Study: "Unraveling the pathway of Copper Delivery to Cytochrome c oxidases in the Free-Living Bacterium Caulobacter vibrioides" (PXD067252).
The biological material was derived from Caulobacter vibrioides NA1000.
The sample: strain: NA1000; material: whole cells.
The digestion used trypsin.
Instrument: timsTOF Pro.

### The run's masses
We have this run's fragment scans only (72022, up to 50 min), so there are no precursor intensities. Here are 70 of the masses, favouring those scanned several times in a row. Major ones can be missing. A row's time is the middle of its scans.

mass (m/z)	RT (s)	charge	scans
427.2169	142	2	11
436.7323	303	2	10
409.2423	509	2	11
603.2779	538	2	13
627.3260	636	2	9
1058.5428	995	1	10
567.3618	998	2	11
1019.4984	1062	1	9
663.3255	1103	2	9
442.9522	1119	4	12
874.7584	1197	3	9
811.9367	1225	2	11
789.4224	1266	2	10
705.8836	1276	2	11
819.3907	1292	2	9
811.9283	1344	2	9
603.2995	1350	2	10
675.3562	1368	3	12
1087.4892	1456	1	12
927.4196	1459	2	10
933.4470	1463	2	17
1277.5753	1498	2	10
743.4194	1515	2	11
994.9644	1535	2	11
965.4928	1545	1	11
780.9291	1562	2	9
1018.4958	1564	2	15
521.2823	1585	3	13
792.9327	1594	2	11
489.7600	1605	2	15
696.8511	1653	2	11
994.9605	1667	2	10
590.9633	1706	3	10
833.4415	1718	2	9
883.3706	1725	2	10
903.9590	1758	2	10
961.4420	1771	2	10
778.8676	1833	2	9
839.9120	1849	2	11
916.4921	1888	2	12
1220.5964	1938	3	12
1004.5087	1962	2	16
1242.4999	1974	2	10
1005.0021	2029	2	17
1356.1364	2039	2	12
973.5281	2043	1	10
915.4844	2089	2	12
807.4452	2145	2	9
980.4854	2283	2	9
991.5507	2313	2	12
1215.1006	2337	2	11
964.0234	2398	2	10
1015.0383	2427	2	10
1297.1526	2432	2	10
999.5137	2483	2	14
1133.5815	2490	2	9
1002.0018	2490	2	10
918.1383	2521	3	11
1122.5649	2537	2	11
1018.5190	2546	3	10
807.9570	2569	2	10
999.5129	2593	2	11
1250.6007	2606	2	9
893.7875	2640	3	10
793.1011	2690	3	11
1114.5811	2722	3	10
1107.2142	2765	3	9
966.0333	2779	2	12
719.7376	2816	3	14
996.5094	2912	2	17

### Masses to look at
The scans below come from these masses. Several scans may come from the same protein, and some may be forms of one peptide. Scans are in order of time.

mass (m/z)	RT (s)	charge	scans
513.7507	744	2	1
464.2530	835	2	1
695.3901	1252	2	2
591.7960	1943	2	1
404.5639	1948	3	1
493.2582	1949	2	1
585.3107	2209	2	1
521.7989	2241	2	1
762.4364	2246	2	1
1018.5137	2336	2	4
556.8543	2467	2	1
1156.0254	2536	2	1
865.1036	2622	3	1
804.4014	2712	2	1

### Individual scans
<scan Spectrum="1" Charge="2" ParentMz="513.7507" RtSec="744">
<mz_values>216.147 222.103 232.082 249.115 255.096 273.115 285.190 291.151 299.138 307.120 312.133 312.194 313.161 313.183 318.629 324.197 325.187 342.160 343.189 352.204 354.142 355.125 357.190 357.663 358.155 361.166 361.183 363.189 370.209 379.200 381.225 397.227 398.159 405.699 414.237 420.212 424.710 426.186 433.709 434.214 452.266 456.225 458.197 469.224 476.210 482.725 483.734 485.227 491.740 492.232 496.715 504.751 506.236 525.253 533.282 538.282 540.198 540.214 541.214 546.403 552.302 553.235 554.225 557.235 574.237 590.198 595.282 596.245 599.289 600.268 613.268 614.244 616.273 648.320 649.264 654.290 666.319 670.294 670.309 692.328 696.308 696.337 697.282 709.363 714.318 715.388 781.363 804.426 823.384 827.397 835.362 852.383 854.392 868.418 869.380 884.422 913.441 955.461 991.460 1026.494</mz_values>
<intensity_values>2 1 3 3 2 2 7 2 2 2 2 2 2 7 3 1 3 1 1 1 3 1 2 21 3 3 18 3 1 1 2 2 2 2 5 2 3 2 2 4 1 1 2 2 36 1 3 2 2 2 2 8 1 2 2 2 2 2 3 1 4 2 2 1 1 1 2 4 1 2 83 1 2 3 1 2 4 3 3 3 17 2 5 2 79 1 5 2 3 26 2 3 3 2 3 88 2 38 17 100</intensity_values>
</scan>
Ion assignments:
* 1026.49 = prec
* 884.42 = y8
* 613.27 = y5
* 714.32 = y6
* 955.46 = y9
* 476.21 = y4
* 827.40 = y7
* 357.66 = y6(2+)
* 361.18 = y3
* 696.31 = y6-18
* 504.75 = prec-18(2+)
* 313.18 = b4
* 285.19 = a4
* 414.24 = b5
* 697.28 = y6-17
* 666.32 = b7
* 596.25 = y5-17
* 354.14 = internal THD
* 852.38 = b9
* 433.71 = y8-18(2+)
* 469.22 = y9-18(2+)
* 458.20 = y4-18
* 273.12 = y2-17
* 533.28 = b6-18
Proposed sequence: AAGLTHDADR
Certainty: confident, 99%
Next best: none in contention

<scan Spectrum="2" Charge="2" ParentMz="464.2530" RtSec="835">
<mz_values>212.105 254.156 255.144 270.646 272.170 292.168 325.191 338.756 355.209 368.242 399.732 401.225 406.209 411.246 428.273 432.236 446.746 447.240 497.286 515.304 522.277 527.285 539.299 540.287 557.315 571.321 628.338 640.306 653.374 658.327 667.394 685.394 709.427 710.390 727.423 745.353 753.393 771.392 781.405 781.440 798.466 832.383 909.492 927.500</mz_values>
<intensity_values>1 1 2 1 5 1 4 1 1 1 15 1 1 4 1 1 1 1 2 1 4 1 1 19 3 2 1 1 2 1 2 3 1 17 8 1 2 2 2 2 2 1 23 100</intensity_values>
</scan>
Ion assignments:
* 927.50 = prec
* 540.29 = y4-17
* 710.39 = y6-17
* 399.73 = y7(2+)
* 727.42 = y6
* 272.17 = y2
* 411.25 = y3-17
* 557.32 = y4
* 255.14 = y2-17
* 753.39 = b7
* 781.44 = y7-17
* 798.47 = y7
* 653.37 = y5-17
* 270.65 = y4-17(2+)
* 428.27 = y3
* 539.30 = y4-18
* 355.21 = y6-18(2+)
Proposed sequence: EAGIERPR
Certainty: confident, 99%
Next best: none in contention

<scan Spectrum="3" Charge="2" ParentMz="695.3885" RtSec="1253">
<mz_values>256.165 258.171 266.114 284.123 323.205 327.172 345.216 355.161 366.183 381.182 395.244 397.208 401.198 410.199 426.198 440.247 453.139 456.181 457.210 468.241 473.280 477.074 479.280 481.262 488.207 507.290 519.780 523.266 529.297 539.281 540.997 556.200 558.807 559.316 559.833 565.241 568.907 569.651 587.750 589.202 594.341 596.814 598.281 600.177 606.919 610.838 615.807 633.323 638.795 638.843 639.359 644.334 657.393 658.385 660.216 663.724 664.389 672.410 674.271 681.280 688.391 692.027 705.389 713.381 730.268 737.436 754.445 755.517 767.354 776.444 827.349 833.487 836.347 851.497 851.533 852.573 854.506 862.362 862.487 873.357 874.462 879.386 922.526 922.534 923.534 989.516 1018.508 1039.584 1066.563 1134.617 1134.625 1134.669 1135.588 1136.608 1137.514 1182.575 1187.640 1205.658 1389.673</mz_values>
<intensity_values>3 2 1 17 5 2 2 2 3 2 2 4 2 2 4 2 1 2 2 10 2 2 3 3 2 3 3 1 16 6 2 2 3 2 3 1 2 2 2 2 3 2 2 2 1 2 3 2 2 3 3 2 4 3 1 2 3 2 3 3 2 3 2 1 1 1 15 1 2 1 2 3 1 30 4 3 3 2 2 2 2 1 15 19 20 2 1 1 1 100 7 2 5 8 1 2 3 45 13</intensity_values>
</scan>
Ion assignments:
* 1134.62 = y11
* 1205.66 = y12
* 851.50 = y8
* 923.53 = y9 13C
* 922.53 = y9
* 284.12 = internal APD
* 529.30 = y5
* 754.45 = y7
* 468.24 = b5
* 539.28 = b6
* 323.21 = internal PPK
* 657.39 = y6
* 507.29 = internal PPKPS
* 638.84 = y13(2+)
* 1187.64 = y12-18
* 558.81 = y11-18(2+)
* 256.17 = b3
* 833.49 = y8-18
* 440.25 = a5
* 355.16 = internal AAPD
* 345.22 = y3
Proposed sequence: LAAPDAPPKPSPTK
Certainty: confident, 99%
Next best: none in contention

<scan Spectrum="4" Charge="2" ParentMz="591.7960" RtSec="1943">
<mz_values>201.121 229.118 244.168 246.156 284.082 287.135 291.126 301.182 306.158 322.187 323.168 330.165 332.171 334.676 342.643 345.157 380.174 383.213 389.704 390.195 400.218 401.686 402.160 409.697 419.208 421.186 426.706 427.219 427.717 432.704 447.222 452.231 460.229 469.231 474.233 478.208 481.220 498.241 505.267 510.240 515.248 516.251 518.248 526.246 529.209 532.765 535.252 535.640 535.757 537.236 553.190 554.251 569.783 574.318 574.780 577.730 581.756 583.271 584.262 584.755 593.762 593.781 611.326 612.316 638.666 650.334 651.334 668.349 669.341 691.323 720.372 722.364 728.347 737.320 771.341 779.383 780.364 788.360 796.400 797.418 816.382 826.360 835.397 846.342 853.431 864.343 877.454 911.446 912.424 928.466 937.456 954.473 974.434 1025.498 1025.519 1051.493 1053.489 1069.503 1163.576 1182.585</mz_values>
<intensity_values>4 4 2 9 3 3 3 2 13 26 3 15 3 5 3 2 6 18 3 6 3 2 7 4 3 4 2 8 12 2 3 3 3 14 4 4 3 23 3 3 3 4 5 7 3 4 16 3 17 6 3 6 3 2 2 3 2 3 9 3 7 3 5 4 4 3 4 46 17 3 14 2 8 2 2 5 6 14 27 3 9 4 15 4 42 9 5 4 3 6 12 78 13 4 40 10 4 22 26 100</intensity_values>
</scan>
Ion assignments:
* 1182.59 = prec
* 954.47 = y9
* 668.35 = y6
* 853.43 = y8
* 796.40 = y7
* 498.24 = y4
* 1069.50 = y10
* 383.21 = y3
* 535.76 = y10(2+) 13C
* 535.25 = y10(2+)
* 330.17 = b3
* 469.23 = b9(2+)
* 937.46 = b9
* 1051.49 = y10-18
* 246.16 = y2
* 427.22 = y8(2+)
* 402.16 = internal DTGQ
* 526.25 = y10-18(2+)
* 390.20 = y7-17(2+)
* 554.25 = b6-18
* 779.38 = y7-17
* 334.68 = y6(2+)
* 611.33 = y5
* 201.12 = a2
* 229.12 = b2
* 287.14 = internal TGQ
* 515.25 = b5
* 650.33 = y6-18
* 481.22 = y4-17
* 389.70 = y7-18(2+)
Proposed sequence: IDTGQGLDHAR
Certainty: confident, 99%
Next best: none in contention

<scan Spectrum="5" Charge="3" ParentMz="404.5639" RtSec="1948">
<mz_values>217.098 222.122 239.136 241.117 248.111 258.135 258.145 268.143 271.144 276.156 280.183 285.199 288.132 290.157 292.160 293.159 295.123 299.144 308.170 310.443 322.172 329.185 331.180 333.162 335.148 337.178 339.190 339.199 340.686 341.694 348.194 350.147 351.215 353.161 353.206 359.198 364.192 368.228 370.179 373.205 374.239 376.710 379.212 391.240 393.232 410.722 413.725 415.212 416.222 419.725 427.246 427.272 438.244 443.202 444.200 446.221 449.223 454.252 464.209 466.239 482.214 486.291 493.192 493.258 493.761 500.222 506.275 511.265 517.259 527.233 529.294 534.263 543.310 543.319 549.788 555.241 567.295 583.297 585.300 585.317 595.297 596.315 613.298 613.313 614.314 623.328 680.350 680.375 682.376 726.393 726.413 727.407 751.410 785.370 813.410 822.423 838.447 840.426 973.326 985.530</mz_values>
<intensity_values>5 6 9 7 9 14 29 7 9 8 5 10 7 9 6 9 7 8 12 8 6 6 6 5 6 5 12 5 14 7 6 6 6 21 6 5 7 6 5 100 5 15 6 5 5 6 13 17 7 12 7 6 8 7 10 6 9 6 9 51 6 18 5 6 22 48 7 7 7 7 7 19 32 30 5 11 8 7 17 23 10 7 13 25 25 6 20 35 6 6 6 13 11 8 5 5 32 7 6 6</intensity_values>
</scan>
Ion assignments:
* 373.21 = y3
* 680.38 = y6
* 838.45 = y8
* 543.31 = y5
* 258.15 = y2-18
* 486.29 = y4
* 340.69 = y6(2+)
* 419.73 = y8(2+)
* 308.17 = internal HGL
* 751.41 = y7
* 276.16 = y2
* 443.20 = internal FSAH
* 410.72 = y8-18(2+)
* 726.39 = b7
* 985.53 = y9
* 493.26 = y9(2+)
* 348.19 = internal LFS
* 374.24 = b3
Proposed sequence: LLFSAHGLPEK
Certainty: confident, 99%
Next best: none in contention

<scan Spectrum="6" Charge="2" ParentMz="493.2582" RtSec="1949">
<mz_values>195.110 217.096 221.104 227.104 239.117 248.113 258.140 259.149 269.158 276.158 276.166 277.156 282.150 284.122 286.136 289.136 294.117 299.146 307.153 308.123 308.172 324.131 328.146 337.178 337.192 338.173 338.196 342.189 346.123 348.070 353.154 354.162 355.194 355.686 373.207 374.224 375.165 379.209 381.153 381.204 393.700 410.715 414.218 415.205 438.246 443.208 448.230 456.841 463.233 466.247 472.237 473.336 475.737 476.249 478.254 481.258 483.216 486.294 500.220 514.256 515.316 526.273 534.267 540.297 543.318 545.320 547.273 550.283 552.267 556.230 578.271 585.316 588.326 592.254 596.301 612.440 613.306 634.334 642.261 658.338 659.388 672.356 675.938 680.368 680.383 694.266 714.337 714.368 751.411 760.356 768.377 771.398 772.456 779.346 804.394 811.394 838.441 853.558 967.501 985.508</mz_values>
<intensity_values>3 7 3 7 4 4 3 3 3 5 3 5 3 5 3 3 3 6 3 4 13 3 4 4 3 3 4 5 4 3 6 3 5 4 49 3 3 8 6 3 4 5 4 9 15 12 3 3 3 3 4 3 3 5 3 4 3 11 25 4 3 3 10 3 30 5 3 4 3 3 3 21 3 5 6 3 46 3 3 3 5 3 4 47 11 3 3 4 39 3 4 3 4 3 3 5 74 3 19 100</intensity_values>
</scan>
Against scan 5, the neutral mass is about 226.17 Da lighter. Recurring here: scan 5's y2, y3, y4, y5, y6, y7 and y8. Shifted by that mass: that scan's b7 to 500.22 (b5 here).
Ion assignments:
* 985.51 = prec
* 838.44 = y8
* 373.21 = y3
* 680.37 = y6
* 613.31 = b6
* 751.41 = y7
* 543.32 = y5
* 500.22 = b5
* 585.32 = a6
* 308.17 = internal HGL
* 443.21 = b4
* 486.29 = y4
* 379.21 = internal AHGL
* 217.10 = b2-18
* 227.10 = internal PE
* 353.15 = internal SAHG
* 355.19 = y3-18
* 410.72 = y8-18(2+)
* 276.16 = y2
* 355.69 = b7(2+)
* 258.14 = y2-18
* 307.15 = b6(2+)
Proposed sequence: FSAHGLPEK
Certainty: confident, 99%
Next best: none in contention

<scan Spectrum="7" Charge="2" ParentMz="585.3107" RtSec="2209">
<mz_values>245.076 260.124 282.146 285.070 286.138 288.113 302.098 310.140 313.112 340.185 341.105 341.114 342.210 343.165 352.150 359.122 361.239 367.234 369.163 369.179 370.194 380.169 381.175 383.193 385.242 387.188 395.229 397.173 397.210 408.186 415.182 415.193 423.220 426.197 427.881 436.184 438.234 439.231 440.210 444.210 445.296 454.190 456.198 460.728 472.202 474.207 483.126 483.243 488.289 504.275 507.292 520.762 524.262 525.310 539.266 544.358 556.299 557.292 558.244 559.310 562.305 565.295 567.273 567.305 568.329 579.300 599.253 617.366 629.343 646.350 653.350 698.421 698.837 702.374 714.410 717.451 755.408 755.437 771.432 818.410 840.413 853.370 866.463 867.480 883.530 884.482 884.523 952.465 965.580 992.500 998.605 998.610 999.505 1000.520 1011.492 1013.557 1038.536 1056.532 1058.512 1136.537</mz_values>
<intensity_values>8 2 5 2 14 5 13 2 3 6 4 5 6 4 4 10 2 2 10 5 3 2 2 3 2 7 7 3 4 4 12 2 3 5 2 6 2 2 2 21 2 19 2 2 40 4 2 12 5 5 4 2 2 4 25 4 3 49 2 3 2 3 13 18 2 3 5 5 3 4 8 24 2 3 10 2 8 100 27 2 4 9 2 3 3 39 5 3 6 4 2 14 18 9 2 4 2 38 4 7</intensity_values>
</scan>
Ion assignments:
* 755.44 = y7
* 472.20 = b5
* 884.48 = y8
* 1056.53 = y10
* 698.42 = y6
* 444.21 = a5
* 454.19 = b5-18
* 999.51 = y9
* 286.14 = b3
* 567.27 = b6-18
* 302.10 = internal GDE
* 415.18 = b4
* 359.12 = internal GDEG
* 245.08 = internal DE
* 387.19 = a4
* 340.19 = internal IPE
* 342.21 = y3-17
* 488.29 = y4
* 397.21 = internal EGIP
* 397.17 = b4-18
* 1038.54 = y10-18
* 866.46 = y8-18
Proposed sequence: LGDEGIPELAR
Certainty: confident, 99%
Next best: none in contention

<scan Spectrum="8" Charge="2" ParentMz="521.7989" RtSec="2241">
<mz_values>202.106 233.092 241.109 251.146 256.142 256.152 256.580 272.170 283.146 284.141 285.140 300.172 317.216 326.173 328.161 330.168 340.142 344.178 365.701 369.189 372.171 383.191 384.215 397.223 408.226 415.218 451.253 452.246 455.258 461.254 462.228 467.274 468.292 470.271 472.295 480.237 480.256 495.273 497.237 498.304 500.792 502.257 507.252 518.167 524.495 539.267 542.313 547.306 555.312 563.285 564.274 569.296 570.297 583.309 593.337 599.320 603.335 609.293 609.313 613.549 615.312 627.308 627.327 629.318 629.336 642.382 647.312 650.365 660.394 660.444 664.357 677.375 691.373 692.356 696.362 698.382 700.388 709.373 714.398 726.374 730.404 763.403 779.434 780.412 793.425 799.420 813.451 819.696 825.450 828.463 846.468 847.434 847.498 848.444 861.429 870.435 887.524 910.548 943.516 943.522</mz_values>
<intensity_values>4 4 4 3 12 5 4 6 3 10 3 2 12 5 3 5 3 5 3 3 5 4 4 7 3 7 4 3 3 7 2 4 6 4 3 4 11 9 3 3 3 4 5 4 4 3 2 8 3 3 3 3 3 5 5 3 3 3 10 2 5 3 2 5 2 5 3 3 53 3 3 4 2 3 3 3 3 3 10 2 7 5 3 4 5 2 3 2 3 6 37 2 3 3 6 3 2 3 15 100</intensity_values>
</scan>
Ion assignments:
* 943.52 = y8
* 660.39 = y6
* 846.47 = y7
* 317.22 = y3
* 547.31 = y5
* 397.22 = internal PWL
* 828.46 = y7-18
* 642.38 = y6-18
* 344.18 = internal LTE
* 627.31 = internal PWLTE
* 825.45 = b7
* 698.38 = a6
* 726.37 = b6
Proposed sequence: VPWLTEVAK
Certainty: confident, 99%
Next best: none in contention

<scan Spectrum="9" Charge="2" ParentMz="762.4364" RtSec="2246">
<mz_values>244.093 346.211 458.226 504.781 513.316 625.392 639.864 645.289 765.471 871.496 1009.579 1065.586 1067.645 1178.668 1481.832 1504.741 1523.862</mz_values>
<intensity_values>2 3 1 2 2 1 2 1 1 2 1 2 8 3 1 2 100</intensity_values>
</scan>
Ion assignments:
* 1523.86 = prec
* 1178.67 = y12
* 346.21 = b3
* 871.50 = y9
* 504.78 = y10(2+)
* 1065.59 = y11
Proposed sequence: FVVLGHGEGGLVALR
Certainty: probable, 90%
Next best: none in contention

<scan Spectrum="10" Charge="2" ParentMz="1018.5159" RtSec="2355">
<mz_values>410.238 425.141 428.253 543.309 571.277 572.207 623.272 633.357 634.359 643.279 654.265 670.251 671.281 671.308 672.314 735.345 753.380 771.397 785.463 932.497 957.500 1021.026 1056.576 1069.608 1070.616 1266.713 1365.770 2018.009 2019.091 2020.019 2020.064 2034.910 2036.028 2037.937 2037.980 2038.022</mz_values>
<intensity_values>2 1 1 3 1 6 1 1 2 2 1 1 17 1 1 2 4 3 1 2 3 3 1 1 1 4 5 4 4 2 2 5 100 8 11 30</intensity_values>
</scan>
Ion assignments:
* 2036.03 = prec
* 671.28 = b6
* 572.21 = b5
* 1365.77 = y15
* 643.28 = a6
* 932.50 = y19(2+)
* 425.14 = b4
* 785.46 = y9
* 1070.62 = y12 13C
* 1069.61 = y12
Proposed sequence: DGHDFVPQAVANGAAGVLAAR
Certainty: probable, 90%
Next best: none in contention

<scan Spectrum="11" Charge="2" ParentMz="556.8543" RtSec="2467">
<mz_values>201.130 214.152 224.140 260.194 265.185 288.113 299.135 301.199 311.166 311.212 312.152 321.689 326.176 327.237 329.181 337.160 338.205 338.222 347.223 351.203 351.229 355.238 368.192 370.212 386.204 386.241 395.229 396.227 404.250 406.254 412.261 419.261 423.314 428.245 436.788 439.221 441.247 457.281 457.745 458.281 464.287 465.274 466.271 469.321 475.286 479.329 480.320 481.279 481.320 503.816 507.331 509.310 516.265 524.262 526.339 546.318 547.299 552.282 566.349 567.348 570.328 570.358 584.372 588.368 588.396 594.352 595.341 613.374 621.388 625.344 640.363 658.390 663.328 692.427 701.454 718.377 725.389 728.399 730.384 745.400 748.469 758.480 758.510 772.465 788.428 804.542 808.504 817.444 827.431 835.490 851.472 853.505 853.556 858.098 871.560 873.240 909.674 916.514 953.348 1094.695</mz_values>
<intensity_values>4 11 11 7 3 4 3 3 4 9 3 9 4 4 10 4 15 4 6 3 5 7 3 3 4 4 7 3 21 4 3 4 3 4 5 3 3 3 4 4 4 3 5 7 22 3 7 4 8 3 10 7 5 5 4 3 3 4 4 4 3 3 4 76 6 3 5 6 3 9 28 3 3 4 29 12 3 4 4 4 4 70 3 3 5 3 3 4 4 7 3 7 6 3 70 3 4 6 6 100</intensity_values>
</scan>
Ion assignments:
* 588.37 = y6
* 871.56 = y9
* 758.48 = y8
* 701.45 = y7
* 475.29 = y5
* 404.25 = y4
* 338.21 = b3-17
* 224.14 = b2-18
* 214.15 = a2
* 507.33 = b5-18
* 853.51 = b9
* 355.24 = b3
* 835.49 = b9-18
* 260.19 = y2
* 395.23 = b4-17
* 853.56 = y9-18
* 347.22 = y3
* 351.23 = y7(2+)
* 386.24 = y4-18
* 327.24 = a3
* 692.43 = b7-17
* 748.47 = b8-18
* 570.36 = y6-18
* 457.28 = y5-18
* 621.39 = b6-17
* 412.26 = b4
Proposed sequence: QILGILAGSIK
Certainty: confident, 99%
Next best: none in contention
Another precursor seems to contribute: KAEFIEVVLPDAPLK [z=3] - b3 329.18, y6 640.36, b6 718.38, b7 817.44, b8 916.51

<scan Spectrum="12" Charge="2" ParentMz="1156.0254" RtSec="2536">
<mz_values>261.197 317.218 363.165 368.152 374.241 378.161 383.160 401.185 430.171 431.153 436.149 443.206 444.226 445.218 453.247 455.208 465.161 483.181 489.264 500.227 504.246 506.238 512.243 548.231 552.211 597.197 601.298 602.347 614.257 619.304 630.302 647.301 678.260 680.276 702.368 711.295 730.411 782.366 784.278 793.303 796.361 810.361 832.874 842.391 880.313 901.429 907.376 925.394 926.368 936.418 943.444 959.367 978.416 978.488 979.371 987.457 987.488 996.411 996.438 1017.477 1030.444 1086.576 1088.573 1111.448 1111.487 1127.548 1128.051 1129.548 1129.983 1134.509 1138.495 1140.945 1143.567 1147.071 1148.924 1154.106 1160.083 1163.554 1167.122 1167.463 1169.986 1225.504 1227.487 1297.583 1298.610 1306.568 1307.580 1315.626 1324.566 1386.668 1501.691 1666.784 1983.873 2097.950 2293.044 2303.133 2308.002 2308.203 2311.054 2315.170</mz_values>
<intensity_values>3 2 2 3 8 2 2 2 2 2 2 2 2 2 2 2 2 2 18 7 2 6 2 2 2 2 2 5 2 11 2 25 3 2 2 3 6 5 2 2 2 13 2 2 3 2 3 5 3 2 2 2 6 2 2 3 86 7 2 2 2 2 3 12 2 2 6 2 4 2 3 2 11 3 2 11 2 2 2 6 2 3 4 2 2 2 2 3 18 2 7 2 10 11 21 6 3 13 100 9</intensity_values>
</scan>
Ion assignments:
* 2311.05 = prec
* 987.49 = y9
* 647.30 = b6
* 1324.57 = b13
* 489.26 = y5
* 810.36 = b7
* 1111.45 = b10
* 619.30 = a6
* 1143.57 = y11
* 1983.87 = y19
* 374.24 = y4
* 1501.69 = y15
* 500.23 = b5
* 730.41 = y7
* 978.42 = b9-18
* 602.35 = y6
* 782.37 = a7
* 925.39 = b8
* 1225.50 = b12
* 1315.63 = y13
* 907.38 = b8-18
* 1298.61 = y13-17
* 317.22 = y3
* 614.26 = internal PC[Carbamidomethyl]QID
* 1306.57 = b13-18
* 1307.58 = b13-18 13C
* 1386.67 = y14
* 832.87 = y16(2+)
* 996.44 = b9
* 1086.58 = y10
* 443.21 = b4
* 465.16 = internal YDAD
Proposed sequence: DVLDGFYDADGGVPC[Carbamidomethyl]QIDGGLK
Certainty: confident, 99%
Next best: none in contention

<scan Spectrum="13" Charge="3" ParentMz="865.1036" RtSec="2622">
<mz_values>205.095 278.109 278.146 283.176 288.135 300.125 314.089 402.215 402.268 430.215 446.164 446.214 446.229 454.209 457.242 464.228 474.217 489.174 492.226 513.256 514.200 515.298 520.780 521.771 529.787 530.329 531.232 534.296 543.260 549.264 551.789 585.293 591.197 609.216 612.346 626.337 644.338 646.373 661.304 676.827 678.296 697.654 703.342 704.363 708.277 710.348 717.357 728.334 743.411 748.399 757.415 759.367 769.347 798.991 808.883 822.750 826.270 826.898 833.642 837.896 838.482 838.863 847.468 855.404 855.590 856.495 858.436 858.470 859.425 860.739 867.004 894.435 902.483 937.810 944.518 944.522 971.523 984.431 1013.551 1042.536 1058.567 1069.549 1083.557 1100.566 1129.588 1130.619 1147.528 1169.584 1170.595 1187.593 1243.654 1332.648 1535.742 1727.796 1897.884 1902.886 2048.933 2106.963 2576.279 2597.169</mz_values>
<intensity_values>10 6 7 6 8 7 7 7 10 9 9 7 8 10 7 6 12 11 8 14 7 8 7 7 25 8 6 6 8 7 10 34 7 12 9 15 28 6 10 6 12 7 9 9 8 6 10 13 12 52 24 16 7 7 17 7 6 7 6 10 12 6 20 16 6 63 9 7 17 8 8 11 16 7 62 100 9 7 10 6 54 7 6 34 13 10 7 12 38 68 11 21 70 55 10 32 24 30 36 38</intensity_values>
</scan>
Ion assignments:
* 944.52 = y9
* 1535.74 = b15
* 1187.59 = b12
* 856.50 = b9
* 1058.57 = y10
* 748.40 = y7
* 1100.57 = b11
* 644.34 = b7
* 529.79 = y10(2+)
* 757.42 = b8
* 1332.65 = b13-18
* 847.47 = y8
* 859.43 = prec-17(3+)
* 626.34 = b7-18
* 1129.59 = y11
* 1169.58 = b12-18
* 838.48 = b9-18
* 1243.65 = y12
* 402.27 = y4
* 971.52 = b10
* 530.33 = y5
* 543.26 = internal PVSMQ
* 520.78 = y10-18(2+)
Proposed sequence: IPGGAFTLVDESYNANPVSMQAALK
Certainty: confident, 99%
Next best: none in contention

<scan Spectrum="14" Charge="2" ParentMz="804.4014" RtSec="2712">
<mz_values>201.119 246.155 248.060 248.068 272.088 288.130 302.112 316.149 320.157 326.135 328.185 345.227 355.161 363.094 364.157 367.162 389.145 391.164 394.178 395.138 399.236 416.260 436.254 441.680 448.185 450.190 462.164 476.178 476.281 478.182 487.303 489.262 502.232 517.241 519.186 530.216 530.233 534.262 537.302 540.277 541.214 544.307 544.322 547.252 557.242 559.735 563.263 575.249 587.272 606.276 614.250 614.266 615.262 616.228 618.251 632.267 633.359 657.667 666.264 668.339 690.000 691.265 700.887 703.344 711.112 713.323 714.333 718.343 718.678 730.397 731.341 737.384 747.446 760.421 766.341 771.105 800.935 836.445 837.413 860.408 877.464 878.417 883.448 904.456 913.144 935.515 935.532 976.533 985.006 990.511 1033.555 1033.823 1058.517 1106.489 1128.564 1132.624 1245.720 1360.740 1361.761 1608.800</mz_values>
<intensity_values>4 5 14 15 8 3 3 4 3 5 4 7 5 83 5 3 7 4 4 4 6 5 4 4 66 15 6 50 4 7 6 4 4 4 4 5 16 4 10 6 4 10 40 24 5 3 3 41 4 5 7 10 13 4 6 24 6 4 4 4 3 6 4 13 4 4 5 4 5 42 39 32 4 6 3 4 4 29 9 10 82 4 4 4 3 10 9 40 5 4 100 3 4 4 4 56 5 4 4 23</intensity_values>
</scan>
Ion assignments:
* 1033.56 = y10
* 363.09 = b3
* 877.46 = y8
* 448.19 = a4
* 1132.62 = y11
* 476.18 = b4
* 730.40 = y7
* 575.25 = b5
* 976.53 = y9
* 544.32 = y6
* 731.34 = b7
* 547.25 = a5
* 632.27 = b6
* 248.07 = b2
* 703.34 = a7
* 860.41 = b8-18
* 614.27 = b6-18
* 389.15 = internal C[Carbamidomethyl]DI
* 345.23 = y3
* 487.30 = y5
* 399.24 = y4-17
* 246.16 = y2
* 1245.72 = y12
* 557.24 = b5-18
* 416.26 = y4
* 1360.74 = y13
* 328.19 = internal DIV
* 713.32 = b7-18
* 878.42 = b8
Proposed sequence: SC[Carbamidomethyl]DIVGVFWGAAVAR
Certainty: confident, 99%
Next best: none in contention

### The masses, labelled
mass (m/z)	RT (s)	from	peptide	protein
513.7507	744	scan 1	AAGLTHDADR	Lysophospholipase L2 (A0A0H3C897)
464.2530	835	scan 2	EAGIERPR	Acetyl-CoA acetyltransferase (A0A0H3C9J3)
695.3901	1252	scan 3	LAAPDAPPKPSPTK	Lysophospholipase L2 (A0A0H3C897)
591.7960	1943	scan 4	IDTGQGLDHAR	coaE
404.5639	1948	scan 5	LLFSAHGLPEK	hemH
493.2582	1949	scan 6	FSAHGLPEK	hemH
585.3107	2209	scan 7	LGDEGIPELAR	Membrane spanning protein (A0A0H3C508)
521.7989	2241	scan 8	VPWLTEVAK	Lysophospholipase L2 (A0A0H3C897)
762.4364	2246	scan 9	FVVLGHGEGGLVALR	Lysophospholipase L2 (A0A0H3C897)
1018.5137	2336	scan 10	DGHDFVPQAVANGAAGVLAAR	murF
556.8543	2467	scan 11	QILGILAGSIK	Transporter, major facilitator superfamily (A0A0H3C6K2)
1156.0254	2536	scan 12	DVLDGFYDADGGVPC[Carbamidomethyl]QIDGGLK	Acetyl-CoA acetyltransferase (A0A0H3C9J3)
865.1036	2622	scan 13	IPGGAFTLVDESYNANPVSMQAALK	murF
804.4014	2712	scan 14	SC[Carbamidomethyl]DIVGVFWGAAVAR	Quinone oxidoreductase (A0A0H3C4H1)

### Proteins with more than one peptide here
- Scans 1, 3, 8 and 9: 4 peptides of Lysophospholipase L2 (CCNA_01808, A0A0H3C897). These scans cover residues 153-167, 229-238 and 330-352 of its 358 residues.
- Scans 2 and 12: 2 peptides of Acetyl-CoA acetyltransferase (CCNA_01499, A0A0H3C9J3). These scans cover residues 278-285 and 319-340 of its 400 residues.
- Scans 5 and 6: 2 peptides of Ferrochelatase (hemH, B8GW40). These scans cover residues 188-198 of its 347 residues.
- Scans 10 and 13: 2 peptides of UDP-N-acetylmuramoyl-tripeptide--D-alanyl-D-alanine ligase (murF, A0A0H3C9K8). These scans cover residues 49-69 and 325-349 of its 462 residues.